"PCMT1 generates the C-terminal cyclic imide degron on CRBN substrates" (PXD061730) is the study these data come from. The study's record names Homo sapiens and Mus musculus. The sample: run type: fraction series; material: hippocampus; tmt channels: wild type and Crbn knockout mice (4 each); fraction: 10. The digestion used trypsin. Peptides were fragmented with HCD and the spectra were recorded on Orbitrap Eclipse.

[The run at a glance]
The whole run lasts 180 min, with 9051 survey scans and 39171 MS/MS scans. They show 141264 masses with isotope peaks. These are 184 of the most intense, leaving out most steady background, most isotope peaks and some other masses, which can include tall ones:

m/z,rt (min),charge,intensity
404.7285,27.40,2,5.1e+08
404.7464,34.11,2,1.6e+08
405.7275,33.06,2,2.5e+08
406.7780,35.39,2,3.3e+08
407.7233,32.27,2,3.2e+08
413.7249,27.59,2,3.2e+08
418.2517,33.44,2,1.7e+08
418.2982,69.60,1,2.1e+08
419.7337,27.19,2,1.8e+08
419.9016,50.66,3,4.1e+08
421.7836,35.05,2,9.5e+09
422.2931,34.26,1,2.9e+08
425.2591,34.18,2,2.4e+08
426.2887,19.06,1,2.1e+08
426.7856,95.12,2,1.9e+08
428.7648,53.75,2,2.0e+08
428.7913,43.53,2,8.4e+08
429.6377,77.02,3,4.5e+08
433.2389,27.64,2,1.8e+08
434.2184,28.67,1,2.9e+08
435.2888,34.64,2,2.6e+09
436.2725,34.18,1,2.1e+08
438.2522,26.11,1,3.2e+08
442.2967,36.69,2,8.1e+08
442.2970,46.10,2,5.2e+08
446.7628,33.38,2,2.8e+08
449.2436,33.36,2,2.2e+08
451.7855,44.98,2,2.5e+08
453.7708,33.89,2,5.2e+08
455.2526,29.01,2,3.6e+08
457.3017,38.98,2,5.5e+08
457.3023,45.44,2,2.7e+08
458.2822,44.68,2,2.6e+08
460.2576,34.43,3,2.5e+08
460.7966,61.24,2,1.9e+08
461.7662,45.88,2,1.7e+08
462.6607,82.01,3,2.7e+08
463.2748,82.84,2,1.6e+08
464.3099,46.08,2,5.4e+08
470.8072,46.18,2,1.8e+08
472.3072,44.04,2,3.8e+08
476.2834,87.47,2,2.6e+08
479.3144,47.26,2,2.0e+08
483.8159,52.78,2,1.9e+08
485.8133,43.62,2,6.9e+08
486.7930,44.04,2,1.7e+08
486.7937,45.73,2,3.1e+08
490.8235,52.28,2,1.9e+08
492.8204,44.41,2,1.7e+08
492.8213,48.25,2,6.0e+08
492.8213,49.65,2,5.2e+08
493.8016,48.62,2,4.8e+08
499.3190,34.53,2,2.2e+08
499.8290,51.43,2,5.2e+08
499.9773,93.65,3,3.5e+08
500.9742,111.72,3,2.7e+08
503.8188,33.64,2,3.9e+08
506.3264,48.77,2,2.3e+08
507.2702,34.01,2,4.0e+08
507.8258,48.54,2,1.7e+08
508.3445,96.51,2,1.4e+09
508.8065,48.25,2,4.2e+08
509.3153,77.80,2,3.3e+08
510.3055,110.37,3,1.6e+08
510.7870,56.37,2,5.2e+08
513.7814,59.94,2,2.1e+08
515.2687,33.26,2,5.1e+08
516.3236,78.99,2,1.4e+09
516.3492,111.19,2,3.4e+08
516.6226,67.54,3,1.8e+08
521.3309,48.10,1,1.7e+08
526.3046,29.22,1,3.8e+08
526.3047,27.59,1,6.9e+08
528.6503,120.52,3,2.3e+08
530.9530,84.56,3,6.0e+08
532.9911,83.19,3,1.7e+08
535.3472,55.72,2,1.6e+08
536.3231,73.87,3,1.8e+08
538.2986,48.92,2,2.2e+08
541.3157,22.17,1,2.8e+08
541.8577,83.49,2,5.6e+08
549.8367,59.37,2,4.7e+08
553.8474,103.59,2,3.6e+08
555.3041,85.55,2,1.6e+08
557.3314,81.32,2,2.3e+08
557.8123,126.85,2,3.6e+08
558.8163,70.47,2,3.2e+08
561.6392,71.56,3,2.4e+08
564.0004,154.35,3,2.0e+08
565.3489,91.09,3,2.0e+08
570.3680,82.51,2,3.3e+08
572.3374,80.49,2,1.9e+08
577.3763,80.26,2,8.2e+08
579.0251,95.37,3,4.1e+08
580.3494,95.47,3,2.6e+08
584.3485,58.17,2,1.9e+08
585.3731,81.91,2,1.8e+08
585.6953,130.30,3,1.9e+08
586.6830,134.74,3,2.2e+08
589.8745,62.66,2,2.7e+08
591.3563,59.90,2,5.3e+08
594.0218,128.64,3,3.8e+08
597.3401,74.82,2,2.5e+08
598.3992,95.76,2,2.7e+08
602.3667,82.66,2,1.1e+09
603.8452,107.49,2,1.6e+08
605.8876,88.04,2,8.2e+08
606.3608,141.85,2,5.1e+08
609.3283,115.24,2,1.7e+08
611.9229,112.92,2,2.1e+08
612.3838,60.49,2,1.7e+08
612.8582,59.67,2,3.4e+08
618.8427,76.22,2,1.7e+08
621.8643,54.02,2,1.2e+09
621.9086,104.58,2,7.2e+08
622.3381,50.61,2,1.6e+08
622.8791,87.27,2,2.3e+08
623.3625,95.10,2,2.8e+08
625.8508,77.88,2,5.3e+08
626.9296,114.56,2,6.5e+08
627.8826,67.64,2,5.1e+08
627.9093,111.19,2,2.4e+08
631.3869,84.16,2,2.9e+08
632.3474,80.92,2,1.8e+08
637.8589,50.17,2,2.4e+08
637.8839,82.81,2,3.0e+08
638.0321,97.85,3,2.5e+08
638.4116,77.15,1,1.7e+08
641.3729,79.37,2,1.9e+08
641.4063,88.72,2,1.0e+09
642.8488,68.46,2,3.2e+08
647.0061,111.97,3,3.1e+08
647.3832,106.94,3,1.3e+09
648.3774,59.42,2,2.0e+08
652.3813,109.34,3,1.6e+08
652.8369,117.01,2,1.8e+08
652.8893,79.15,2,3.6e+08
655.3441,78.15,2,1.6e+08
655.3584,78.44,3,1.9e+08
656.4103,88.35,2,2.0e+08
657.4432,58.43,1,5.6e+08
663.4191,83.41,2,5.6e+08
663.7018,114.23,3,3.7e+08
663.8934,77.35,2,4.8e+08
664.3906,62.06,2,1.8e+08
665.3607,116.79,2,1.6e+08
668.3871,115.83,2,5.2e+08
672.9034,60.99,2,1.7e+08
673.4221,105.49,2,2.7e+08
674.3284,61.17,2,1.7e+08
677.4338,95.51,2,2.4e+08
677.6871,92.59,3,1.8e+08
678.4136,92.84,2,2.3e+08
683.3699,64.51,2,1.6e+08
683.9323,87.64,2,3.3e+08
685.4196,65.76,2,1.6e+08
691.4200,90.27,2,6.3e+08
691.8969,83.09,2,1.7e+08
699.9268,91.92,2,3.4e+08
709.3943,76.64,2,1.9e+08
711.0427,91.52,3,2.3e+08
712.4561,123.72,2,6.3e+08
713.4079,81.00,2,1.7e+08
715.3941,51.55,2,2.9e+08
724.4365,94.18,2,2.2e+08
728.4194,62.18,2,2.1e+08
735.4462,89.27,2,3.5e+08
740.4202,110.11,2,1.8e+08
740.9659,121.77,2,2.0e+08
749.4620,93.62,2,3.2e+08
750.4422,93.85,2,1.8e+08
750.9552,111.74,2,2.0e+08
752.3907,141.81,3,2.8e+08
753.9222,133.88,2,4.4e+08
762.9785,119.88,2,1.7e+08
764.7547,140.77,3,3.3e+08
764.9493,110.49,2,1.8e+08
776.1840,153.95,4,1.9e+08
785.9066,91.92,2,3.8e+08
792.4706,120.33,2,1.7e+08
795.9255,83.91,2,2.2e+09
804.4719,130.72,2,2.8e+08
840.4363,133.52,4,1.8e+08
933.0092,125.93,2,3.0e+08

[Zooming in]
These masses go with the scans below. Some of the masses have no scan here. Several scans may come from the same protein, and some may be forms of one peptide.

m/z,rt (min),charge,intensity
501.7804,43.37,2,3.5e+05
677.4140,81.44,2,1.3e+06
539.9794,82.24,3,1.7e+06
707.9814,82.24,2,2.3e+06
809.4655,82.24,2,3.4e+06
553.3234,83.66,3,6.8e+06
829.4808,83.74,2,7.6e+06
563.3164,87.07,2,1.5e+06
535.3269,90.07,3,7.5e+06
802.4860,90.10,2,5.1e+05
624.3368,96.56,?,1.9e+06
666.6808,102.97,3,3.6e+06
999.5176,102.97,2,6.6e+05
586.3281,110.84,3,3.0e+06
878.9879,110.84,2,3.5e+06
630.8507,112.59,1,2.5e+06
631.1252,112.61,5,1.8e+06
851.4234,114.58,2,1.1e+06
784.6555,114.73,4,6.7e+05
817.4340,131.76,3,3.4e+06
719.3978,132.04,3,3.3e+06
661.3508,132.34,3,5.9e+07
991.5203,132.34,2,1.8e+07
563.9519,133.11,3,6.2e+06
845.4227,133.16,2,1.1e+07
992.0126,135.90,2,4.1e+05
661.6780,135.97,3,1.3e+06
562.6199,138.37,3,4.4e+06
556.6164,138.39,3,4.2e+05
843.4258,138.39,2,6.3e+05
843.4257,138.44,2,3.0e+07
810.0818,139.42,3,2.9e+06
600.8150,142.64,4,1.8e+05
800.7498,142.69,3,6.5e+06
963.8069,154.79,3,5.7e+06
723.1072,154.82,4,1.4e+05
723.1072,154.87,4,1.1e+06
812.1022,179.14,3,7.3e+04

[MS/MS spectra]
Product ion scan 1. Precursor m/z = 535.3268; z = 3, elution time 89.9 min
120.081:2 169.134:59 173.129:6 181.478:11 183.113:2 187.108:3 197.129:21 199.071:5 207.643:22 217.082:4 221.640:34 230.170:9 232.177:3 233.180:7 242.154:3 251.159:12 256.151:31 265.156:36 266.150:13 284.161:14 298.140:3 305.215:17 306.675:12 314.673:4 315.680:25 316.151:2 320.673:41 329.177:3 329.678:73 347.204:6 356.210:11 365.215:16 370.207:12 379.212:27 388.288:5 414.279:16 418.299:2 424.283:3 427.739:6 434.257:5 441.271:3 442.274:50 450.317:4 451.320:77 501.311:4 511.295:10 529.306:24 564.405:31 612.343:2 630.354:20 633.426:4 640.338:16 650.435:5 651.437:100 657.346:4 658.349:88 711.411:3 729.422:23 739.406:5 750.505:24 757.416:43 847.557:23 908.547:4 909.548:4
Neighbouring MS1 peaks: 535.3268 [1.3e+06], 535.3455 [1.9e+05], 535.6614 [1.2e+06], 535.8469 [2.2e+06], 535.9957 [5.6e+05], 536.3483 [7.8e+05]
Sequence: [TMTpro]-HSEVPVSLK[TMTpro]
Estimated probability: 99%
From: Spectrin beta chain, non-erythrocytic 1 (Sptbn1, Q62261)
Fragment annotation: y3 (651.437) | b3 (658.349) | y1 (451.320) | b3++ (329.678) | internal-VP-CO (169.134) | b1 (442.274) | b4 (757.416) | b3-H2O++ (320.673) | b2++ (265.156) | b1++ (221.640) | b2-H2O++ (256.151) | y2 (564.405) | b4++ (379.212) | b2 (529.306) | y4 (750.505) | a4 (729.422) | y5 (847.557) | internal-VP (197.129) | a3 (630.354) | tag ion (305.215) | a1 (414.279) | b3-H2O (640.338) | internal-PVS (284.161) | internal-PVS-H2O (266.150) | b4-H2O++ (370.207) | b2-H2O (511.295) | b5++ (427.739) | internal-SE-H2O (199.071) | b4-H2O (739.406) | internal-SE (217.082) | y3-H2O (633.426) | a2 (501.311) | internal-VS (187.108) | y5++ (424.283) | internal-SEV-H2O (298.140) | internal-SEV (316.151)

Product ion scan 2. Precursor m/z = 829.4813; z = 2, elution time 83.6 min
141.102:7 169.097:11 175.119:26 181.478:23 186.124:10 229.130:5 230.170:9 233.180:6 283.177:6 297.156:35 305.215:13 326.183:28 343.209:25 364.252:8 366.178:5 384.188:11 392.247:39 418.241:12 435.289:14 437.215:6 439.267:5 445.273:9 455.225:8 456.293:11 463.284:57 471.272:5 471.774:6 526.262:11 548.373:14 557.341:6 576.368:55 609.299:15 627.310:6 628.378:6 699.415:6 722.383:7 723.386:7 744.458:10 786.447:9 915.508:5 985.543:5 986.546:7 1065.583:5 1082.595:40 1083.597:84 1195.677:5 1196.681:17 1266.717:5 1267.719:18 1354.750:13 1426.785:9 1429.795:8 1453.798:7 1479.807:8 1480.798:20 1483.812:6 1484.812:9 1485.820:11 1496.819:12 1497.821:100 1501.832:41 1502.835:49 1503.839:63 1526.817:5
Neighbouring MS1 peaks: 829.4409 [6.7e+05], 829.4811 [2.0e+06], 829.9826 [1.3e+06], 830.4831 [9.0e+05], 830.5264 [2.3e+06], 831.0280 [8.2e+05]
Sequence: [TMTpro]-SALPAQSAATLPAR
Estimated probability: 99%
From: Spectrin beta chain, non-erythrocytic 1 (Sptbn1, Q62261)
Fragment annotation: b2 (463.284) | b3 (576.368) | y11 (1082.595) | b1 (392.247) | internal-PAQ (297.156) | y3-NH3 (326.183) | y1 (175.119) | y3 (343.209) | a3 (548.373) | a2 (435.289) | tag ion (305.215) | y4 (456.293) | internal-PA (169.097) | internal-PAQSAA (526.262) | internal-PAQS (384.188) | b5 (744.458) | y8 (786.447) | b2-H2O (445.273) | internal-PAQSA (455.225) | a1 (364.252) | internal-PA-CO (141.102) | y7 (699.415) | y6 (628.378) | y5 (557.341) | y2-NH3 (229.130) | y13 (1266.717) | y4-NH3 (439.267) | y12 (1195.677) | y10 (985.543)

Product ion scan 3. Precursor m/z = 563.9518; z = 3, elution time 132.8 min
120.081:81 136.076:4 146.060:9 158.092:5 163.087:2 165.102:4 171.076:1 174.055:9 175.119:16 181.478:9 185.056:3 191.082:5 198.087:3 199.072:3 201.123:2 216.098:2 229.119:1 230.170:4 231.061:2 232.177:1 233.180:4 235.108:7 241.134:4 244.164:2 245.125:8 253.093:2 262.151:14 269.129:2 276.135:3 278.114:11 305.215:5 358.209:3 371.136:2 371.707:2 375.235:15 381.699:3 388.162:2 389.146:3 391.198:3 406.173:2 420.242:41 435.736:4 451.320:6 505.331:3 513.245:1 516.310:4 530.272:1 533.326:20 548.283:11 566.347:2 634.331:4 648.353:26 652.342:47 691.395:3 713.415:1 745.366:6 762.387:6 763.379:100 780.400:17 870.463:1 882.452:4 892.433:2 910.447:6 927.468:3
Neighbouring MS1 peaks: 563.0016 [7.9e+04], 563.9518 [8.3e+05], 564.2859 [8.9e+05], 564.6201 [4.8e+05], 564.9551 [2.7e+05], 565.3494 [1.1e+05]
Sequence: [TMTpro]-DLDDFQSW[Trp->Kynurenin]LSR
Estimated probability: 90%
From: Spectrin beta chain, non-erythrocytic 1 (Sptbn1, Q62261)
Fragment annotation: b4 (763.379) | F immonium (120.081) | y5 (652.342) | b1 (420.242) | b3 (648.353) | b2 (533.326) | y6 (780.400) | y1 (175.119) | y3 (375.235) | y2 (262.151) | y4-NH3 (548.283) | internal-SW[Trp->Kynurenin] (278.114) | y2-NH3 (245.125) | b5 (910.447) | b4-H2O (745.366) | y6-H2O (762.387) | y1-NH3 (158.092) | tag ion (305.215) | y5-H2O (634.331) | a5 (882.452) | y3-NH3 (358.209) | a2 (505.331) | internal-QS-H2O (198.087) | y7 (927.468) | internal-SW[Trp->Kynurenin]L (391.198) | internal-FQ (276.135) | y6-H2O++ (381.699) | internal-LS (201.123) | internal-DD (231.061) | internal-QSW[Trp->Kynurenin] (406.173) | internal-QS (216.098) | b5-H2O (892.433) | internal-QSW[Trp->Kynurenin]-H2O (388.162) | internal-LD (229.119)

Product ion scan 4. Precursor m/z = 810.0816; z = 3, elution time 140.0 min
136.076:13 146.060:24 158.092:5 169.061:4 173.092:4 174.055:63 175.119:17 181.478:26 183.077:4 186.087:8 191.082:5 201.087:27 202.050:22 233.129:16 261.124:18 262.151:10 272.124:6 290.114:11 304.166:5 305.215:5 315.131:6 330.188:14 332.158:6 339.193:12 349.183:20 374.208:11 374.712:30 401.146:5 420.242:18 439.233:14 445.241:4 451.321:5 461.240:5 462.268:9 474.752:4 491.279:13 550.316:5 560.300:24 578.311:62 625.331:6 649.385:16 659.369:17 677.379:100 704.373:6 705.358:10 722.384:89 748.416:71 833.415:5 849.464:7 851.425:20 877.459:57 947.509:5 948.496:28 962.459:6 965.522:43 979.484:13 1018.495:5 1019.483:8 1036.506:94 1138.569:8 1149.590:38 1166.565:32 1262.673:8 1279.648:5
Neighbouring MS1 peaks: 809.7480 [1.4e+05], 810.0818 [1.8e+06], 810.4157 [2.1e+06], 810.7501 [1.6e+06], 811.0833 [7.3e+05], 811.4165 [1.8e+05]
Sequence: [TMTpro]-DASVAEAW[Dioxidation]LLGQEPYLSSR
Estimated probability: 90%
From: Spectrin beta chain, non-erythrocytic 1 (Sptbn1, Q62261)
Fragment annotation: b4 (677.379) | y9 (1036.506) | y6 (722.384) | b5 (748.416) | b3 (578.311) | b6 (877.459) | y10 (1149.590) | b8 (1166.565) | b7 (948.496) | internal-AE (201.087) | b3-H2O (560.300) | y7 (851.425) | y3 (349.183) | internal-PY (261.124) | b1 (420.242) | y1 (175.119) | b4-H2O (659.369) | internal-PY-CO (233.129) | a4 (649.385) | b2 (491.279) | y8 (979.484) | Y immonium (136.076) | internal-AW[Dioxidation] (290.114) | internal-PYL (374.208) | y2 (262.151) | y6-NH3 (705.358) | y4 (462.268) | y9-NH3 (1019.483) | a8 (1138.569) | y11 (1262.673) | internal-GQ (186.087) | a6 (849.464) | y5 (625.331) | y8-NH3 (962.459) | internal-AEA (272.124) | y6-H2O (704.373) | internal-GQE (315.131) | y3-NH3 (332.158) | b9 (1279.648) | y5-H2O++ (304.166) | y7-H2O (833.415) | a3 (550.316) | tag ion (305.215) | y9-H2O (1018.495) | y1-NH3 (158.092) | internal-PYLS (461.240) | internal-AE-CO (173.092) | y4-NH3 (445.241) | internal-AE-H2O (183.077)

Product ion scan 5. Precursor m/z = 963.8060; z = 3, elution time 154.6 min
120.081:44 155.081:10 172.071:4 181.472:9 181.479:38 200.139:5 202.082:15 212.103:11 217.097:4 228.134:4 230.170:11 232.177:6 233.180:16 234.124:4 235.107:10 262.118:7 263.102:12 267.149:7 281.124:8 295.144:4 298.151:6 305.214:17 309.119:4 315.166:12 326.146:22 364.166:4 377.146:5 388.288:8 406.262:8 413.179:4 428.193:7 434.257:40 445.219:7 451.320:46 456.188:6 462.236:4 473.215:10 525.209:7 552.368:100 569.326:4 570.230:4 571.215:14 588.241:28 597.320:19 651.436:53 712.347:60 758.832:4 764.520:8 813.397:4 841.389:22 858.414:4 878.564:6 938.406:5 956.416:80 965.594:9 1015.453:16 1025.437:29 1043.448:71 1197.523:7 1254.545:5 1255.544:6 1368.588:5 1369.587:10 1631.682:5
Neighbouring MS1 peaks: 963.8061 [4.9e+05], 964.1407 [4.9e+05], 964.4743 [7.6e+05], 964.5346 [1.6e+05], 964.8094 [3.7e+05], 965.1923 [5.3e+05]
Sequence: [TMTpro]-EYDEDSPGGNFDFFSNLVTK[TMTpro]
Estimated probability: 99%
From: Epimerase family protein SDR39U1 (Sdr39u1, Q5M8N4)
Fragment annotation: y2 (552.368) | b5 (956.416) | b6 (1043.448) | b3 (712.347) | y3 (651.436) | y1 (451.320) | F immonium (120.081) | b1 (434.257) | b6-H2O (1025.437) | internal-PGGNFD (588.241) | internal-PGGN (326.146) | b4 (841.389) | b2 (597.320) | tag ion (305.214) | a6 (1015.453) | internal-SN (202.082) | internal-FD (263.102) | internal-SNL (315.166) | internal-PGG (212.103) | internal-FS (235.107) | internal-PGGNF (473.215) | internal-PG (155.081) | y6 (965.594) | y4 (764.520) | a1 (406.262) | internal-NF (262.118) | b8 (1197.523) | internal-FF-CO (267.149) | y5 (878.564) | b9 13C (1255.544) | b10 (1368.588) | internal-NL-CO (200.139) | b5-H2O (938.406) | internal-NFD (377.146) | b9 (1254.545) | internal-GN (172.071) | internal-NF-CO (234.124) | a4 (813.397) | internal-NL (228.134) | internal-FS-H2O (217.097) | internal-FSNL (462.236) | a2 (569.326) | internal-FF (295.144)

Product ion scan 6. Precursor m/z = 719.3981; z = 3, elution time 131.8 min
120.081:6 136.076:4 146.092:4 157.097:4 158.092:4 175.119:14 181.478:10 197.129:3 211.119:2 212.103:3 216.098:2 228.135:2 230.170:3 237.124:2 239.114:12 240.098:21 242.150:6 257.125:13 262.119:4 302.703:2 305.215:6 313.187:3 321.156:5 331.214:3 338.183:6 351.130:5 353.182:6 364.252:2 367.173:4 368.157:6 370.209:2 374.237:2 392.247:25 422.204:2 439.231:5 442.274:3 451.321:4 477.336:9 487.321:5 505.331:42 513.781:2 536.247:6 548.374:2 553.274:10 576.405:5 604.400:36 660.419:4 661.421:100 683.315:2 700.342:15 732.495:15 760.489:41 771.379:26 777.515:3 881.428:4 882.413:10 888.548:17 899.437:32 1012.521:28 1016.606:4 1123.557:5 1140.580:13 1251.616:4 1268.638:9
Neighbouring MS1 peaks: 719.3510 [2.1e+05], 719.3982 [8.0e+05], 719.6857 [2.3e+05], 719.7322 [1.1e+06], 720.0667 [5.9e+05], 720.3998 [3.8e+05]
Sequence: [TMTpro]-SLVGVQQQLQAFNTYR
Estimated probability: 99%
From: Spectrin beta chain, non-erythrocytic 1 (Sptbn1, Q62261)
Fragment annotation: b4 (661.421) | b2 (505.331) | b5 (760.489) | b3 (604.400) | y7 (899.437) | y8 (1012.521) | y6 (771.379) | b1 (392.247) | b6 (888.548) | y5 (700.342) | a5 (732.495) | y1 (175.119) | internal-QQ (257.125) | y9 (1140.580) | y4 (553.274) | y7-NH3 (882.413) | y10 (1268.638) | a2 (477.336) | F immonium (120.081) | y2 (338.183) | tag ion (305.215) | internal-QL (242.150) | y4-NH3 (536.247) | y3 (439.231) | y9-NH3 (1123.557) | a3 (576.405) | y2-NH3 (321.156) | b2-H2O (487.321) | y10-NH3 (1251.616) | Y immonium (136.076) | y1-NH3 (158.092) | y7-H2O (881.428) | internal-FN (262.119) | internal-VG (157.097) | b7 (1016.606) | internal-LQA (313.187) | a1 (364.252) | internal-VQ (228.135) | internal-NT (216.098) | internal-QQL (370.209) | y5-NH3 (683.315) | y3-NH3 (422.204)

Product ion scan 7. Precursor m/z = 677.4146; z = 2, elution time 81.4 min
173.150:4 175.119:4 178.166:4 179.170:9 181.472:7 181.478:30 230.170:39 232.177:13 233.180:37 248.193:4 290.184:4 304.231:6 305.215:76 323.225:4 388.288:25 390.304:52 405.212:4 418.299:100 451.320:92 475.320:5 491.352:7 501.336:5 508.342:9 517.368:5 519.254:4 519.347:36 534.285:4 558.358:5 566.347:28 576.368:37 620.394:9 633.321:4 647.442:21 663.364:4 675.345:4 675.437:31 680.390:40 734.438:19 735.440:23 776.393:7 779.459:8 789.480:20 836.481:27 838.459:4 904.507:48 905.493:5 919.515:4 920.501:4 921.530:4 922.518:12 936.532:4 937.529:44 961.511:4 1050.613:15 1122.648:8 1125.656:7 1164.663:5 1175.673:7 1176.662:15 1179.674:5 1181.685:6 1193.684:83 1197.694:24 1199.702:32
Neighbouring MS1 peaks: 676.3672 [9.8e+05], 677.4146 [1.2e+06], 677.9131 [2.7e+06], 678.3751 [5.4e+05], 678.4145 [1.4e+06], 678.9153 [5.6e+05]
Sequence: [TMTpro]-LTTPADK[TMTpro]
Estimated probability: 98%
From: Neutral amino acid transporter 9 (Slc38a9, Q8BGD6)
Fragment annotation: b1 (418.299) | y1 (451.320) | tag ion (305.215) | a1 (390.304) | b2 (519.347) | y2 (566.347) | y4 (734.438) | b3 (620.394) | a2 (491.352) | b2-H2O (501.336) | y6 (936.532) | y6-NH3 (919.515)

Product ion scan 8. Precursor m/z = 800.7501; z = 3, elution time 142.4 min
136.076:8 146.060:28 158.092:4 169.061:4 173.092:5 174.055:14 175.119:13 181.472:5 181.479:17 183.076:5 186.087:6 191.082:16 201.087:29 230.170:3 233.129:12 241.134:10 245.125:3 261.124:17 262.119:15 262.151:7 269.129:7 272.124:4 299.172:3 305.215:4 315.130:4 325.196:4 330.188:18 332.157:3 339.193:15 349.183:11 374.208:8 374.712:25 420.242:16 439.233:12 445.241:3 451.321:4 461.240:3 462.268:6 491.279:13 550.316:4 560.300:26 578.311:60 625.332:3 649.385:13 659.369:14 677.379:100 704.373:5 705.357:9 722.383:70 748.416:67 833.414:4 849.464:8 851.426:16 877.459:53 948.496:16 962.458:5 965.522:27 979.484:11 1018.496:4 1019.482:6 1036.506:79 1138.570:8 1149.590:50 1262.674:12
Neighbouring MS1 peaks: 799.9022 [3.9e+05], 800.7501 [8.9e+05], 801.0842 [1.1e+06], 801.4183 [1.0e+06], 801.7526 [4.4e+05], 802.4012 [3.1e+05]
Against scan 4, this peptide measures about 27.99 Da lighter. The peaks in common include scan 4's y4, y5, y6, y7, y8, y9, y10 and y11. Moved by the same mass: scan 4's b8 to 1138.570.
Sequence: [TMTpro]-DASVAEAW[Trp->Kynurenin]LLGQEPYLSSR
Estimated probability: 90%
From: Spectrin beta chain, non-erythrocytic 1 (Sptbn1, Q62261)
Fragment annotation: b4 (677.379) | y9 (1036.506) | y6 (722.383) | b5 (748.416) | b3 (578.311) | b6 (877.459) | y10 (1149.590) | internal-AE (201.087) | b3-H2O (560.300) | internal-PY (261.124) | y7 (851.426) | b1 (420.242) | b7 (948.496) | internal-AW[Trp->Kynurenin] (262.119) | b4-H2O (659.369) | a4 (649.385) | y1 (175.119) | b2 (491.279) | y11 (1262.674) | internal-PY-CO (233.129) | y3 (349.183) | y8 (979.484) | y6-NH3 (705.357) | b8 (1138.570) | internal-PYL (374.208) | Y immonium (136.076) | a6 (849.464) | y2 (262.151) | y4 (462.268) | y9-NH3 (1019.482) | internal-GQ (186.087) | y8-NH3 (962.458) | y6-H2O (704.373) | internal-AE-CO (173.092) | internal-AE-H2O (183.076) | internal-AEA (272.124) | tag ion (305.215) | y7-H2O (833.414) | a3 (550.316) | y1-NH3 (158.092) | y9-H2O (1018.496) | internal-GQE (315.130) | internal-PYLS (461.240) | y3-NH3 (332.157) | y2-NH3 (245.125) | internal-LGQ (299.172) | y5 (625.332) | y4-NH3 (445.241)

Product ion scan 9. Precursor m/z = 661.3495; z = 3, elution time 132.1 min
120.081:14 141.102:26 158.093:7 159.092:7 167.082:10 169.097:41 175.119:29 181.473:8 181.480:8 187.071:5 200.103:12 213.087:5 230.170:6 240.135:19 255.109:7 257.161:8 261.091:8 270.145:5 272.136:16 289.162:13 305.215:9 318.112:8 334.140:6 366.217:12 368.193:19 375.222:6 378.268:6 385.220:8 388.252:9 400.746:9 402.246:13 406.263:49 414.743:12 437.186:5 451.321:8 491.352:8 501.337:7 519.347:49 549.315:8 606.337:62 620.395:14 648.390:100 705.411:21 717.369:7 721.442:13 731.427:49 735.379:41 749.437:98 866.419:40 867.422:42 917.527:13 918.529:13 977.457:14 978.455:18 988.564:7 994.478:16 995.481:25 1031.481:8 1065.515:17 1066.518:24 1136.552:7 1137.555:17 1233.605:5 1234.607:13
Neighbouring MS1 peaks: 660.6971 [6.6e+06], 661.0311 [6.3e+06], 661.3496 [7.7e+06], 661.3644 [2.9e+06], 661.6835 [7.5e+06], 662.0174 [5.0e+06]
Sequence: [TMTpro]-TLETPAAQMEGFLNR
Estimated probability: 99%
From: Spectrin beta chain, non-erythrocytic 1 (Sptbn1, Q62261)
Fragment annotation: b3 (648.390) | b4 (749.437) | y5 (606.337) | b4-H2O (731.427) | b2 (519.347) | b1 (406.263) | y7 13C (867.422) | internal-PA (169.097) | y6 (735.379) | y7 (866.419) | y1 (175.119) | internal-PA-CO (141.102) | internal-PAA (240.135) | y6++ (368.193) | y9 (1065.515) | y2-NH3 (272.136) | y8 (994.478) | y8-NH3 (977.457) | F immonium (120.081) | a3 (620.395) | b6 13C (918.529) | a4 (721.442) | y3 (402.246) | b6 (917.527) | y2 (289.162) | internal-AQ (200.103) | tag ion (305.215) | y3-NH3 (385.220) | internal-MEG (318.112) | internal-ME (261.091) | y4 (549.315) | a2 (491.352) | y10 (1136.552) | y1-NH3 (158.093) | b7 (988.564) | b2-H2O (501.337) | y6-H2O (717.369) | internal-EGF (334.140) | a1 (378.268) | y11 (1233.605) | internal-EG (187.071) | internal-TPA (270.145)

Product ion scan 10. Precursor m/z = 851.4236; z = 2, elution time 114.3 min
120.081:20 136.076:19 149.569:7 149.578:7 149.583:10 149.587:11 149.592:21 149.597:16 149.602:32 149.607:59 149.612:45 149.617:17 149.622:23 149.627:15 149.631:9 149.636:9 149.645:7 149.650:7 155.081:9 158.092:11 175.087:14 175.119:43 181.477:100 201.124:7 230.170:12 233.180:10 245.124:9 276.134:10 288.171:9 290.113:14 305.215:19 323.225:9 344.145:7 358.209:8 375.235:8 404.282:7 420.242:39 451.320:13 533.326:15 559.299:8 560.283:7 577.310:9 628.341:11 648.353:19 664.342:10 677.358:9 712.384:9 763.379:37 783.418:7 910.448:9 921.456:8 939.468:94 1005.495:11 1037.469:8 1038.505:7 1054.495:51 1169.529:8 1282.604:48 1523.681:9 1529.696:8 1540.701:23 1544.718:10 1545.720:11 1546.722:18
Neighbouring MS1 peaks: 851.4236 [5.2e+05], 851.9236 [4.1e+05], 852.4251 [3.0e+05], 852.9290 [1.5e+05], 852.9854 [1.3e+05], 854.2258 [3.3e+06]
Compared with scan 3, this peptide measures about 12.00 Da heavier. Shared peaks include that scan's b1, b2, b3, b4, b5, y1 and y3. Moved by the same mass: scan 3's y5 to 664.342, y7 to 939.468.
Sequence: [TMTpro]-DLDDFQSW[Oxidation]LSR
Estimated probability: 90%
From: Spectrin beta chain, non-erythrocytic 1 (Sptbn1, Q62261)
Fragment annotation: y7 (939.468) | y8 (1054.495) | y10 (1282.604) | y1 (175.119) | b1 (420.242) | b4 (763.379) | F immonium (120.081) | tag ion (305.215) | b3 (648.353) | b2 (533.326) | internal-SW[Oxidation] (290.113) | y1-NH3 (158.092) | y5 (664.342) | internal-FQ (276.134) | b5 (910.448) | y2-NH3 (245.124) | y4 (577.310) | y7-H2O (921.456) | y3 (375.235) | y4-H2O (559.299) | y9 (1169.529) | y8-NH3 (1037.469) | y3-NH3 (358.209) | b6 (1038.505) | internal-LS (201.124) | internal-LDD (344.145) | y4-NH3 (560.283)

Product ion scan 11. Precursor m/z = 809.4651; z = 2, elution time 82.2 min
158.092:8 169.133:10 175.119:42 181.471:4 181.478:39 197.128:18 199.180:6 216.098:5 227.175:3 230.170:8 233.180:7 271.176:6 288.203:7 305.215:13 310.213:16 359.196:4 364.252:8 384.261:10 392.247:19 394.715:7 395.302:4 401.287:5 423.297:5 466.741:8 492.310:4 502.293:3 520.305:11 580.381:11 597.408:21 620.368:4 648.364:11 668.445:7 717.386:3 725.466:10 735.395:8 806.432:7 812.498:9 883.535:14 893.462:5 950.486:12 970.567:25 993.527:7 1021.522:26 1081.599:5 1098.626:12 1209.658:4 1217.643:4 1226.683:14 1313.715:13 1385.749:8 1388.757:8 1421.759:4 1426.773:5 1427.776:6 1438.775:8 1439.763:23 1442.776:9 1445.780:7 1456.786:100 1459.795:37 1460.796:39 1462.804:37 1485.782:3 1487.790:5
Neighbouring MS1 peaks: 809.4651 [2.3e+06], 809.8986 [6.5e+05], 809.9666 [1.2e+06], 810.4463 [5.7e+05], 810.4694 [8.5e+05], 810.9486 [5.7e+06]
Sequence: [TMTpro]-SQQSASGAPVLLR
Estimated probability: 99%
From: Persulfide dioxygenase ETHE1, mitochondrial (Ethe1, Q9DCM0)
Fragment annotation: y1 (175.119) | b8 (1021.522) | y10 (970.567) | y5 (597.408) | b1 (392.247) | internal-PV (197.128) | internal-PVL (310.213) | y9 (883.535) | y12 (1226.683) | tag ion (305.215) | b7 (950.486) | y11 (1098.626) | b3 (648.364) | y5-NH3 (580.381) | b2 (520.305) | y3-NH3 (384.261) | y7 (725.466) | internal-PV-CO (169.133) | y8 (812.498) | a1 (364.252) | b4 (735.395) | y1-NH3 (158.092) | y2 (288.203) | y6 (668.445) | b5 (806.432) | a8 (993.527) | y2-NH3 (271.176) | b12-NH3 13C (1427.776) | internal-LL-CO (199.180) | y11-NH3 (1081.599) | internal-PVLL (423.297) | y3 (401.287) | b6 (893.462) | b12-NH3 (1426.773) | internal-QS (216.098) | y12-NH3 (1209.658) | b10 (1217.643) | a2 (492.310) | a3 (620.368) | internal-LL (227.175) | b4-H2O (717.386) | b2-H2O (502.293)

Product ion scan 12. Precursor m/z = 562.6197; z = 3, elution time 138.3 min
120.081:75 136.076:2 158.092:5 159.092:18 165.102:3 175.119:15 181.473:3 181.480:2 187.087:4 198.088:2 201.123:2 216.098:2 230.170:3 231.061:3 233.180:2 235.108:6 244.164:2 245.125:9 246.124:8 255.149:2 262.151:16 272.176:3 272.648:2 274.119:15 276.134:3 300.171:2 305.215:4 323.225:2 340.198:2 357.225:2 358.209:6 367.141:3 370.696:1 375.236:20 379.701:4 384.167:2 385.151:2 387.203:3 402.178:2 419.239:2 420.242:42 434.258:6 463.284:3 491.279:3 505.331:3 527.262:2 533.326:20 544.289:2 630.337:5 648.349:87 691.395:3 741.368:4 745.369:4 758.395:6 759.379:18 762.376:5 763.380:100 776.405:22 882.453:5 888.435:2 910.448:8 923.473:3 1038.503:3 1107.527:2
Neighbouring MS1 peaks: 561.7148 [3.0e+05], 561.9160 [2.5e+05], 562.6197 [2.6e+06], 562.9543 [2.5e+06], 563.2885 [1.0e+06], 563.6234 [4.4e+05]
Compared with scan 3, the neutral mass is about 4.00 Da lighter. Shared peaks include scan 3's b1, b2, b3, b4, b5, y1, y2 and y3. Shifted by that mass: that scan's y6 to 776.405, y7 to 923.473.
Sequence: [TMTpro]-DLDDFQSWLSR
Estimated probability: 99%
From: Spectrin beta chain, non-erythrocytic 1 (Sptbn1, Q62261)
Fragment annotation: b4 (763.380) | b3 (648.349) | F immonium (120.081) | b1 (420.242) | y6 (776.405) | b2 (533.326) | y3 (375.236) | y6-NH3 (759.379) | W immonium (159.092) | y2 (262.151) | y1 (175.119) | internal-SW (274.119) | y2-NH3 (245.125) | b5 (910.448) | internal-SW-CO (246.124) | y6-H2O (758.395) | y3-NH3 (358.209) | a5 (882.453) | b3-H2O (630.337) | y1-NH3 (158.092) | tag ion (305.215) | y6-H2O++ (379.701) | b4-H2O (745.369) | internal-WL-CO (272.176) | b6 (1038.503) | a2 (505.331) | y7 (923.473) | internal-DD (231.061) | internal-FQ (276.134) | internal-SWL (387.203) | internal-LS (201.123) | internal-QS-H2O (198.088) | b7-H2O (1107.527) | y4-NH3 (544.289) | internal-QSW (402.178) | internal-WL (300.171) | y4-NH3++ (272.648) | y3-H2O (357.225) | internal-QS (216.098) | internal-QSW-H2O (384.167)

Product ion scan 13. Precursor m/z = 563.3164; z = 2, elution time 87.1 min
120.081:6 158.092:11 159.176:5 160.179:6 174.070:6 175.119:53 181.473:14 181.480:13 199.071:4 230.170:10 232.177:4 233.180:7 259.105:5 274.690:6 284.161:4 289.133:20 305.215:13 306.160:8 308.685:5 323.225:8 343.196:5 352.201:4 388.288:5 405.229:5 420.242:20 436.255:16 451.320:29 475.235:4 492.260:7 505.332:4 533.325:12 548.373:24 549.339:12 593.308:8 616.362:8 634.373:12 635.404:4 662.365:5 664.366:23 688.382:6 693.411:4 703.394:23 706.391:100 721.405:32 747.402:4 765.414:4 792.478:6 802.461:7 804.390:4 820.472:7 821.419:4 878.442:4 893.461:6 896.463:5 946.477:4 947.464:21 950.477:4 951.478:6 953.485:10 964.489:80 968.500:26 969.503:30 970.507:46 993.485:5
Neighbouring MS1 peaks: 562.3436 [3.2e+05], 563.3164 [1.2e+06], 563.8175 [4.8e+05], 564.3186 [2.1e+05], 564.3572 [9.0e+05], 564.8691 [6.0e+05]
Sequence: [TMTpro]-DLTSVMR
Estimated probability: 99%
From: Spectrin beta chain, non-erythrocytic 1 (Sptbn1, Q62261)
Fragment annotation: y6 (706.391) | y1 (175.119) | b4 (721.405) | b4-H2O (703.394) | y2-NH3 (289.133) | b1 (420.242) | tag ion (305.215) | b3 (634.373) | b2 (533.325) | y1-NH3 (158.092) | y2 (306.160) | y5 (593.308) | b3-H2O (616.362) | y4 (492.260) | b5 (820.472) | b5-H2O (802.461) | a5 (792.478) | y6-H2O (688.382) | y3 (405.229) | a4 (693.411) | a2 (505.332) | y4-NH3 (475.235)

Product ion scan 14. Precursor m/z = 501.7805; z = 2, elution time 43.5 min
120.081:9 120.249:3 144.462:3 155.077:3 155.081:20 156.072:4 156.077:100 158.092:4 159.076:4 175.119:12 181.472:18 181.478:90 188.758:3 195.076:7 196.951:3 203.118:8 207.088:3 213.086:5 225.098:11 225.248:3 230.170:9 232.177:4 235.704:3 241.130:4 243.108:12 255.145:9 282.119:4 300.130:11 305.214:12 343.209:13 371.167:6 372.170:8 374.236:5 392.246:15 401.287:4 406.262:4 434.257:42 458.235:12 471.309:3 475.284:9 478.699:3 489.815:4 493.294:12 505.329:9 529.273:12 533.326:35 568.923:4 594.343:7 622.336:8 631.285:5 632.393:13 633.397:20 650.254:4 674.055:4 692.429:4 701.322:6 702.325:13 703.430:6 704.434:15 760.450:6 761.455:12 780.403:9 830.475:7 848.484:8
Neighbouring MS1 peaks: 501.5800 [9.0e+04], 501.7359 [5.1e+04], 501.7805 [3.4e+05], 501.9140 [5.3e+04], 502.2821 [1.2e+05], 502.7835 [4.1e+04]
Sequence: [TMTpro]-EVVAGSH
Estimated probability: 99%
From: Spectrin beta chain, non-erythrocytic 1 (Sptbn1, Q62261)
Fragment annotation: y1 (156.077) | b1 (434.257) | b2 (533.326) | b3 (632.393) | tag ion (305.214) | y2 (243.108) | y2-H2O (225.098) | y3 (300.130) | a2 (505.329) | y4 (371.167) | b5 (760.450) | b4 (703.430) | y3-H2O (282.119) | a1 (406.262)

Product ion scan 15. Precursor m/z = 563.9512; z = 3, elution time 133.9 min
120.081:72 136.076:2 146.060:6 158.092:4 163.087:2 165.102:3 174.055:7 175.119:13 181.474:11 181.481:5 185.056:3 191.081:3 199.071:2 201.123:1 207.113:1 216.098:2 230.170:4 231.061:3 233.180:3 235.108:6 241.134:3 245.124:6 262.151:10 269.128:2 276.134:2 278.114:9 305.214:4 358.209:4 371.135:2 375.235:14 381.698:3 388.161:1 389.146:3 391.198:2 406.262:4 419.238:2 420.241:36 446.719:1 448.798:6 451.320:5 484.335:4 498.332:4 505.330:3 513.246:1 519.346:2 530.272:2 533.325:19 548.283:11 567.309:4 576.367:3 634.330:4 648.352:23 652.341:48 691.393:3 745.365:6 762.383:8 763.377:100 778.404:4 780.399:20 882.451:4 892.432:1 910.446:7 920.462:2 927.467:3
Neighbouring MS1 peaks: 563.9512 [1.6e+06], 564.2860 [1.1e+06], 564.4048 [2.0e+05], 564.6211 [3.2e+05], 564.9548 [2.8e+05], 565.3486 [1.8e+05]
Same precursor as scan 3. The peaks in common include that scan's b4, b5, y1, y2, y3, y5, y6 and y7.
Sequence: [TMTpro]-DLDDFQSW[Trp->Kynurenin]LSR
Estimated probability: 90%
From: Spectrin beta chain, non-erythrocytic 1 (Sptbn1, Q62261)
Fragment annotation: b4 (763.377) | F immonium (120.081) | y5 (652.341) | b1 (420.241) | b3 (648.352) | y6 (780.399) | b2 (533.325) | y3 (375.235) | y1 (175.119) | y4-NH3 (548.283) | y2 (262.151) | internal-SW[Trp->Kynurenin] (278.114) | y6-H2O (762.383) | b5 (910.446) | b4-H2O (745.365) | y2-NH3 (245.124) | tag ion (305.214) | y1-NH3 (158.092) | y3-NH3 (358.209) | a5 (882.451) | y5-H2O (634.330) | a2 (505.330) | y7 (927.467) | y6-H2O++ (381.698) | internal-DD (231.061) | internal-FQ (276.134) | internal-SW[Trp->Kynurenin]L (391.198) | internal-QS (216.098) | b5-H2O (892.432) | internal-LS (201.123)

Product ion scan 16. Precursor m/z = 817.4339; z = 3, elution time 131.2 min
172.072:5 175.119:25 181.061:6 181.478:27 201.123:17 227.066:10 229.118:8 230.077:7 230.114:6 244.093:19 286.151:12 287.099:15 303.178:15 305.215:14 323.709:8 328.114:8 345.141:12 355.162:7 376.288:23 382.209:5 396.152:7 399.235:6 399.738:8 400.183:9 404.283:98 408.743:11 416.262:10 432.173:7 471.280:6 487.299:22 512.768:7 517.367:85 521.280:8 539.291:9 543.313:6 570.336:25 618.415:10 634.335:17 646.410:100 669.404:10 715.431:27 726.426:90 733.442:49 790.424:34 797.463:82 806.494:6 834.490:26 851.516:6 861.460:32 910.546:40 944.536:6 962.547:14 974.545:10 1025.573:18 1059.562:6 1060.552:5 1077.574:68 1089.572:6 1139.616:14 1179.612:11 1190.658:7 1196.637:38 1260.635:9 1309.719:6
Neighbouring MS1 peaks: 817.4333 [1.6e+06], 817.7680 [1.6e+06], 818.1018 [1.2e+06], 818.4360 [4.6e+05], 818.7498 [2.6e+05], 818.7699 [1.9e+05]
Sequence: [TMTpro]-VIESTQDLGNDLAGVM[Oxidation]ALQR
Estimated probability: 99%
From: Spectrin beta chain, non-erythrocytic 1 (Sptbn1, Q62261)
Fragment annotation: b3 (646.410) | b1 (404.283) | y7-CH4SO (726.426) | b2 (517.367) | y8-CH4SO (797.463) | b7 (1077.574) | b4 (733.442) | y9-CH4SO (910.546) | y12-CH4SO (1196.637) | y7 (790.424) | y8 (861.460) | b4-H2O (715.431) | b5 (834.490) | y1 (175.119) | y5-CH4SO (570.336) | a1 (376.288) | y4 (487.299) | internal-QD (244.093) | y10-CH4SO (1025.573) | internal-DL-CO (201.123) | y5 (634.335) | internal-GND (287.099) | y2 (303.178) | b6 (962.547) | tag ion (305.215) | y11-CH4SO (1139.616) | internal-TQD (345.141) | y2-NH3 (286.151) | y6-CH4SO (669.404) | y3 (416.262) | y9 (974.545) | a3 (618.415) | internal-DLGN (400.183) | y12 (1260.635) | internal-DL (229.118) | b8 (1190.658) | internal-ND (230.077) | internal-STQD (432.173) | internal-TQ (230.114) | b6-H2O (944.536) | y10 (1089.572) | b7-H2O (1059.562) | y13-CH4SO (1309.719) | y3-NH3 (399.235) | a5 (806.494) | internal-GN (172.072) | b7-NH3 (1060.552)

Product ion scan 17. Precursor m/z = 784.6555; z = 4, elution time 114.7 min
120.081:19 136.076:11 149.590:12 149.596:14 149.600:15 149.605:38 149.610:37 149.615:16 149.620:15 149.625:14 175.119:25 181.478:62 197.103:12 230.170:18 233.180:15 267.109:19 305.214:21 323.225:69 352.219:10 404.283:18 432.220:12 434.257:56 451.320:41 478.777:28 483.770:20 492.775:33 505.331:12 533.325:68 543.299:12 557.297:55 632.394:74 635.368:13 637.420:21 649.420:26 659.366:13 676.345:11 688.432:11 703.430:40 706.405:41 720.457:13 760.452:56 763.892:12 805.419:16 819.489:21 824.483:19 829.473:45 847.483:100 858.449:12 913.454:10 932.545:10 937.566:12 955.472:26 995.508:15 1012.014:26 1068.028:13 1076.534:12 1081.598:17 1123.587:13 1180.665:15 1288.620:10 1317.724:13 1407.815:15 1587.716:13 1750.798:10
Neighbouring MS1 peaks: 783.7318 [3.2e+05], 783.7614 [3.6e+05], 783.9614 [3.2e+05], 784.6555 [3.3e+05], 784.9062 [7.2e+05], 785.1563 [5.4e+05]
Sequence: [TMTpro]-EVVAGSHELGQDYEHVTMLQERFR selected as M+1
Estimated probability: 85%
From: Spectrin beta chain, non-erythrocytic 1 (Sptbn1, Q62261)
Fragment annotation: b6 (847.483) | b3 (632.394) | b2 (533.325) | b5 (760.452) | b1 (434.257) | b8++ (557.297) | b6-H2O (829.473) | b4 (703.430) | b7++ (492.775) | y1 (175.119) | tag ion (305.214) | a6 (819.489) | b7-H2O++ (483.770) | F immonium (120.081) | b12++ (763.892) | a2 (505.331) | Y immonium (136.076)

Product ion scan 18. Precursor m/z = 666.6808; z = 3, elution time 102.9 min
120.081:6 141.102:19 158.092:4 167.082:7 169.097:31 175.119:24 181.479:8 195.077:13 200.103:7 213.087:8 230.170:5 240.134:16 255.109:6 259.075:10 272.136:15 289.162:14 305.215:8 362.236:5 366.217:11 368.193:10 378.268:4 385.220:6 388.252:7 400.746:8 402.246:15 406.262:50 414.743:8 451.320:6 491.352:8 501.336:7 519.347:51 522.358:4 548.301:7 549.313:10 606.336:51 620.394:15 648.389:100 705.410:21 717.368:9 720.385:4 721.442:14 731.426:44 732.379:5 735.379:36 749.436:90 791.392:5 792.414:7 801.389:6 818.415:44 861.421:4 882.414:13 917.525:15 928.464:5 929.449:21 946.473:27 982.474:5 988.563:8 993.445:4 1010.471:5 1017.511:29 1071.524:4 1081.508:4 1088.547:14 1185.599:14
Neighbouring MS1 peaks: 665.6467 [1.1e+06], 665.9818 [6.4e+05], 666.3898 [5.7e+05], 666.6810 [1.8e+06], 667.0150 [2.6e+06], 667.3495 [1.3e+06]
Compared with scan 9, the neutral mass is about 15.99 Da heavier. Shared peaks include that scan's b7, y1, y2, y3, y4, y5, y6 and y6++. Moved by the same mass: scan 9's y7 to 882.414, y8 to 1010.471, y9 to 1081.508.
Sequence: [TMTpro]-TLETPAAQM[Oxidation]EGFLNR
Estimated probability: 99%
From: Spectrin beta chain, non-erythrocytic 1 (Sptbn1, Q62261)
Fragment annotation: b3 (648.389) | b4 (749.436) | y5 (606.336) | b2 (519.347) | b1 (406.262) | b4-H2O (731.426) | y7-CH4SO (818.415) | y6 (735.379) | internal-PA (169.097) | y9-CH4SO (1017.511) | y8-CH4SO (946.473) | y1 (175.119) | internal-PA-CO (141.102) | internal-PAA (240.134) | y2-NH3 (272.136) | a3 (620.394) | b6 (917.525) | y3 (402.246) | y11-CH4SO (1185.599) | y10-CH4SO (1088.547) | a4 (721.442) | y2 (289.162) | y7 (882.414) | y6++ (368.193) | y4 (549.313) | y6-H2O (717.368) | b7 (988.563) | tag ion (305.215) | a2 (491.352) | internal-AQ (200.103) | b2-H2O (501.336) | y3-NH3 (385.220) | F immonium (120.081) | y8 (1010.471) | a1 (378.268) | y9 (1081.508) | y1-NH3 (158.092) | y8-NH3 (993.445)

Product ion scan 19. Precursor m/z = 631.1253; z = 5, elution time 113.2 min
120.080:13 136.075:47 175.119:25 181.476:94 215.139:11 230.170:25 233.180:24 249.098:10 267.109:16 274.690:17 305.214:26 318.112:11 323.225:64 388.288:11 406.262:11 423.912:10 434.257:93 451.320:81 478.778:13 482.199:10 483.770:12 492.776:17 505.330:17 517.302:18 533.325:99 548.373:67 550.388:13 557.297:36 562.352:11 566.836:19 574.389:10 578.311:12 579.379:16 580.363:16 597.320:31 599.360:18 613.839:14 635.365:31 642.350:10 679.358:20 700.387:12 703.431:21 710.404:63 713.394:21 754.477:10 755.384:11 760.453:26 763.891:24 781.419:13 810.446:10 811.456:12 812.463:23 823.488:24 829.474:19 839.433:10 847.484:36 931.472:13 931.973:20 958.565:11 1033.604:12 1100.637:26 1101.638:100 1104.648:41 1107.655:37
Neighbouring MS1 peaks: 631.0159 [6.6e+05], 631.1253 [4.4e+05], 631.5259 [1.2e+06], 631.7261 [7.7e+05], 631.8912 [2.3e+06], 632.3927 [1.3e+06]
Sequence: [TMTpro]-EVVAGSHELGQDYEHVTM[Oxidation]LQERFR selected as M+1
Estimated probability: 85%
From: Spectrin beta chain, non-erythrocytic 1 (Sptbn1, Q62261)
Fragment annotation: b2 (533.325) | b1 (434.257) | Y immonium (136.075) | b8++ (557.297) | b6 (847.484) | tag ion (305.214) | b5 (760.453) | y1 (175.119) | b12++ (763.891) | b4 (703.431) | b6-H2O (829.474) | a2 (505.330) | b7++ (492.776) | b9++ (613.839) | F immonium (120.080) | b7-H2O++ (483.770) | a1 (406.262) | b12-NH3++ (755.384) | b10++ (642.350)

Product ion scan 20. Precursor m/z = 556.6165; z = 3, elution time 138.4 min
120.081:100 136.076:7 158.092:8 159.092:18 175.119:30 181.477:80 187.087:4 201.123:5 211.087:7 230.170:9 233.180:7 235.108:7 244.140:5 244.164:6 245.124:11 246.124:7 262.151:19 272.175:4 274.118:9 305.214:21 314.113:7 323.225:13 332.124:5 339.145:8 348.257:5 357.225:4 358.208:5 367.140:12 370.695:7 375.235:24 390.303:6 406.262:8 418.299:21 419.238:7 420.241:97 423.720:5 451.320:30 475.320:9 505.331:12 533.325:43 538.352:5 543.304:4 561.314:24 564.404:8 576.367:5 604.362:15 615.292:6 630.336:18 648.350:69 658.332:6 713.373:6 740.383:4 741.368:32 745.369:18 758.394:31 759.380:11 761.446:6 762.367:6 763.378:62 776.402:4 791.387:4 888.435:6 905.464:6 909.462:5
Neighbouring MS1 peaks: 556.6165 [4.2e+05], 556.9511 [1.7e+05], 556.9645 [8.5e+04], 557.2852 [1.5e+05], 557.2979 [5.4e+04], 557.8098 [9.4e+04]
Against scan 12, the neutral mass is about 18.01 Da lighter. Recurring here: scan 12's b1, b2, b3, b4, y1, y2 and y3. Shifted by that mass: scan 12's y6 to 758.394, y7 to 905.464.
Sequence: [TMTpro]-DLDDFQS[Dehydrated]WLSR
Estimated probability: 90%
From: Spectrin beta chain, non-erythrocytic 1 (Sptbn1, Q62261)
Fragment annotation: F immonium (120.081) | b1 (420.241) | b3 (648.350) | b4 (763.378) | b2 (533.325) | y6-NH3 (741.368) | y6 (758.394) | y1 (175.119) | y3 (375.235) | y4 (561.314) | tag ion (305.214) | y2 (262.151) | W immonium (159.092) | b4-H2O (745.369) | y5 (630.336) | a2 (505.331) | y2-NH3 (245.124) | y1-NH3 (158.092) | y6-H2O++ (370.695) | y7-NH3 (888.435) | y7 (905.464) | y2-H2O (244.140) | y3-NH3 (358.208) | internal-LS (201.123) | y6-H2O (740.383) | y4-H2O (543.304) | y3-H2O (357.225)

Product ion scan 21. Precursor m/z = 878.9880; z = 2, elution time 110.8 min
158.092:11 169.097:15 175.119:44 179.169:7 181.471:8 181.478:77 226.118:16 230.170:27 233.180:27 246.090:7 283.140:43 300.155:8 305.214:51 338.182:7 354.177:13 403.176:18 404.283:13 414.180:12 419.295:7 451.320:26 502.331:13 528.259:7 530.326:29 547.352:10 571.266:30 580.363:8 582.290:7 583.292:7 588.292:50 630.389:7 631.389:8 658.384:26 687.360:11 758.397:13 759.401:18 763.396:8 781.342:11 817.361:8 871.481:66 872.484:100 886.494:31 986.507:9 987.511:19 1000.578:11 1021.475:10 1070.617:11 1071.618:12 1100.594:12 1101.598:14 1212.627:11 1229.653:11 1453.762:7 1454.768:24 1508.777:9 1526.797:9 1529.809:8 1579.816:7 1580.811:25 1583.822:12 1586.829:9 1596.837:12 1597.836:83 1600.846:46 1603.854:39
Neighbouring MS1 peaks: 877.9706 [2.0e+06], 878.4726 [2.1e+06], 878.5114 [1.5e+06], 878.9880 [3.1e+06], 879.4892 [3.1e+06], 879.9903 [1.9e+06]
Sequence: [TMTpro]-PQQIDIAVPANMR
Estimated probability: 99%
From: Persulfide dioxygenase ETHE1, mitochondrial (Ethe1, Q9DCM0)
Fragment annotation: y8 (871.481) | tag ion (305.214) | y5 (588.292) | y1 (175.119) | internal-PAN (283.140) | b5 (886.494) | y5-NH3 (571.266) | b2 (530.326) | b3 (658.384) | y3-NH3 (403.176) | a2 (502.331) | y7 (758.397) | b7 13C (1071.618) | internal-PANM (414.180) | b7 (1070.617) | y1-NH3 (158.092) | y6 (687.360) | y9 (986.507) | internal-DIA (300.155) | a3 (630.389)

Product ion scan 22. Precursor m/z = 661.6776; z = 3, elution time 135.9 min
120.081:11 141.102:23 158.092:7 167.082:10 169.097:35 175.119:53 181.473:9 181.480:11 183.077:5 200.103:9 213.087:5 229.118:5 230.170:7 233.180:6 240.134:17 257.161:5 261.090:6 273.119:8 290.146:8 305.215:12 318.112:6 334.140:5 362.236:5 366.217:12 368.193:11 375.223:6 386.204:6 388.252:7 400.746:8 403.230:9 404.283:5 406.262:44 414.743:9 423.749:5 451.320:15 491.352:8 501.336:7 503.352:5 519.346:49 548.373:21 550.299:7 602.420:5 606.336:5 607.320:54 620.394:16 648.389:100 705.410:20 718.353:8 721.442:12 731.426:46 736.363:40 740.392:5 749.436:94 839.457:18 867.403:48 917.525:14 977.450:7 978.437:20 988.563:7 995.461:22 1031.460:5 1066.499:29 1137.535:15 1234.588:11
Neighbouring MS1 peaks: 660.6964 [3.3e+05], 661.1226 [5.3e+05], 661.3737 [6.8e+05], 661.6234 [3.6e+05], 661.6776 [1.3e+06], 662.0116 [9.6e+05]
Against scan 9, this peptide measures about 0.98 Da heavier. Recurring here: that scan's b1, b2, b3, b4, b6, b7 and y1. Moved by the same mass: that scan's y2 to 290.146, y3 to 403.230, y4 to 550.299, y5 to 607.320, y6 to 736.363.
Sequence: [TMTpro]-TLETPAAQMEGFLN[Deamidated]R
Estimated probability: 99%
From: Spectrin beta chain, non-erythrocytic 1 (Sptbn1, Q62261)
Fragment annotation: b3 (648.389) | b4 (749.436) | y5 (607.320) | y1 (175.119) | b2 (519.346) | y7 (867.403) | b4-H2O (731.426) | b1 (406.262) | y6 (736.363) | internal-PA (169.097) | y9 (1066.499) | internal-PA-CO (141.102) | y8 (995.461) | y8-NH3 (978.437) | internal-PAA (240.134) | a3 (620.394) | y10 (1137.535) | b6 (917.525) | tag ion (305.215) | a4 (721.442) | y11 (1234.588) | internal-PAAQ (368.193) | F immonium (120.081) | y3 (403.230) | internal-AQ (200.103) | y2-NH3 (273.119) | y6-H2O (718.353) | y2 (290.146) | a2 (491.352) | b7 (988.563) | y8-H2O (977.450) | b2-H2O (501.336) | y1-NH3 (158.092) | y4 (550.299) | y3-NH3 (386.204) | internal-MEG (318.112) | internal-ME (261.090) | internal-EGF (334.140) | internal-LN[Deamidated] (229.118)

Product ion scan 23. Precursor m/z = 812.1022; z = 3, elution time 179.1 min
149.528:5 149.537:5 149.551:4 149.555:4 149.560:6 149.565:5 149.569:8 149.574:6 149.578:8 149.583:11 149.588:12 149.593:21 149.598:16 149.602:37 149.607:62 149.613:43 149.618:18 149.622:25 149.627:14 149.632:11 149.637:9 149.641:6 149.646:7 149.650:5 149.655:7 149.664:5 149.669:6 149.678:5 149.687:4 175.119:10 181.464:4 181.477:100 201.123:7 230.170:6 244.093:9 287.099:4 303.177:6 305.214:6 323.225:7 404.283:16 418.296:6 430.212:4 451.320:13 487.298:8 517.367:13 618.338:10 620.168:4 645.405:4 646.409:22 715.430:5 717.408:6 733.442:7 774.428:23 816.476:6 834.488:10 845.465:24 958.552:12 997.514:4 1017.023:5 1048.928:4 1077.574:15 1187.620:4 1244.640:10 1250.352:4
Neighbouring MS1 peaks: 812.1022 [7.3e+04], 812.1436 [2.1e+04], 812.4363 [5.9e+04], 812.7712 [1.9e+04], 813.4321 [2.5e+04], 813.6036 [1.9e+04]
Relative to scan 16, this peptide measures about 16.00 Da lighter. Recurring here: that scan's b2, b3, b4, b5, b7, y1, y2 and y4. Moved by the same mass: scan 16's y5 to 618.338, y7 to 774.428, y8 to 845.465, y9 to 958.552, y12 to 1244.640.
Sequence: [TMTpro]-VIESTQDLGNDLAGVMALQR
Estimated probability: 99%
From: Spectrin beta chain, non-erythrocytic 1 (Sptbn1, Q62261)
Fragment annotation: y8 (845.465) | y7 (774.428) | b3 (646.409) | b1 (404.283) | b7 (1077.574) | b2 (517.367) | y9 (958.552) | y12 (1244.640) | y5 (618.338) | y1 (175.119) | b5 (834.488) | y4 (487.298) | b4 (733.442) | y2 (303.177) | b5-H2O (816.476) | tag ion (305.214) | y6 (717.408) | b4-H2O (715.430) | y11 (1187.620) | internal-GND (287.099)

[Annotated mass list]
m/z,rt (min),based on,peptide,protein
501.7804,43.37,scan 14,[TMTpro]-EVVAGSH,Sptbn1
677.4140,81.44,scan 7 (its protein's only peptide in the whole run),[TMTpro]-LTTPADK[TMTpro],Slc38a9 (rests on one peptide)
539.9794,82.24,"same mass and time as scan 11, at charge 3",[TMTpro]-SQQSASGAPVLLR,Ethe1
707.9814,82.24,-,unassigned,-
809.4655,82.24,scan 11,[TMTpro]-SQQSASGAPVLLR,Ethe1
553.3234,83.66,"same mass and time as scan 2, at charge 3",[TMTpro]-SALPAQSAATLPAR,Sptbn1
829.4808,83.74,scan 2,[TMTpro]-SALPAQSAATLPAR,Sptbn1
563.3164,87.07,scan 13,[TMTpro]-DLTSVMR,Sptbn1
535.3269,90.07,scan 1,[TMTpro]-HSEVPVSLK[TMTpro],Sptbn1
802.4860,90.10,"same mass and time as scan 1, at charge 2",[TMTpro]-HSEVPVSLK[TMTpro],Sptbn1
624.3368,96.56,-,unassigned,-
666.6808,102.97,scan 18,[TMTpro]-TLETPAAQM[Oxidation]EGFLNR,Sptbn1
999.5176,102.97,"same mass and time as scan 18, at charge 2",[TMTpro]-TLETPAAQM[Oxidation]EGFLNR,Sptbn1
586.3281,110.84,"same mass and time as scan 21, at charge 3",[TMTpro]-PQQIDIAVPANMR,Ethe1
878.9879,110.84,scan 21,[TMTpro]-PQQIDIAVPANMR,Ethe1
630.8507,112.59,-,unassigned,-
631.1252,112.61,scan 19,[TMTpro]-EVVAGSHELGQDYEHVTM[Oxidation]LQERFR selected as M+1,Sptbn1
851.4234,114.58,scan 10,[TMTpro]-DLDDFQSW[Oxidation]LSR,Sptbn1
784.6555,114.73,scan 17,[TMTpro]-EVVAGSHELGQDYEHVTMLQERFR selected as M+1,Sptbn1
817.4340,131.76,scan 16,[TMTpro]-VIESTQDLGNDLAGVM[Oxidation]ALQR,Sptbn1
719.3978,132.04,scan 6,[TMTpro]-SLVGVQQQLQAFNTYR,Sptbn1
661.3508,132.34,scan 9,[TMTpro]-TLETPAAQMEGFLNR,Sptbn1
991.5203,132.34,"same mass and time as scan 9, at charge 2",[TMTpro]-TLETPAAQMEGFLNR,Sptbn1
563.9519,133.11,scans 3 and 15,[TMTpro]-DLDDFQSW[Trp->Kynurenin]LSR,Sptbn1
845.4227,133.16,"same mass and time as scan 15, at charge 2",[TMTpro]-DLDDFQSW[Trp->Kynurenin]LSR,Sptbn1
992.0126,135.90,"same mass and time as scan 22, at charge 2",[TMTpro]-TLETPAAQMEGFLN[Deamidated]R,Sptbn1
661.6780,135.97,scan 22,[TMTpro]-TLETPAAQMEGFLN[Deamidated]R,Sptbn1
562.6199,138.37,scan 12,[TMTpro]-DLDDFQSWLSR,Sptbn1
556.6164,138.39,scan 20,[TMTpro]-DLDDFQS[Dehydrated]WLSR,Sptbn1
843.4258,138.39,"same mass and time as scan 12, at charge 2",[TMTpro]-DLDDFQSWLSR,Sptbn1
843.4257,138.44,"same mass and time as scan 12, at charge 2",[TMTpro]-DLDDFQSWLSR,Sptbn1
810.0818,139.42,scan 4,[TMTpro]-DASVAEAW[Dioxidation]LLGQEPYLSSR,Sptbn1
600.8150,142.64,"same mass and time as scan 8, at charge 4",[TMTpro]-DASVAEAW[Trp->Kynurenin]LLGQEPYLSSR,Sptbn1
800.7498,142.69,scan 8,[TMTpro]-DASVAEAW[Trp->Kynurenin]LLGQEPYLSSR,Sptbn1
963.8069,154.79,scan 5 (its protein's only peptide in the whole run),[TMTpro]-EYDEDSPGGNFDFFSNLVTK[TMTpro],Sdr39u1 (rests on one peptide)
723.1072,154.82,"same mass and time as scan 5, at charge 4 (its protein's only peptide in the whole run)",[TMTpro]-EYDEDSPGGNFDFFSNLVTK[TMTpro],Sdr39u1 (rests on one peptide)
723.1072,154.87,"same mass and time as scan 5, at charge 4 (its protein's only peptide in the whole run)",[TMTpro]-EYDEDSPGGNFDFFSNLVTK[TMTpro],Sdr39u1 (rests on one peptide)
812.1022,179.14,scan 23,[TMTpro]-VIESTQDLGNDLAGVMALQR,Sptbn1

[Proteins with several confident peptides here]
- Scans 1, 2, 3, 4, 6, 8, 9, 10, 12, 13, 14, 15, 16, 17, 18, 19, 20, 22 and 23: 10 peptides of Spectrin beta chain, non-erythrocytic 1 (Sptbn1, Q62261). These scans cover residues 333-348, 669-675, 977-996, 1070-1080, 1718-1741, 2025-2043, 2177-2205 and 2249-2257 of its 2363 residues.
- Scans 11 and 21: 2 peptides of Persulfide dioxygenase ETHE1, mitochondrial (Ethe1, Q9DCM0). These scans cover residues 14-26 and 234-246 of its 254 residues.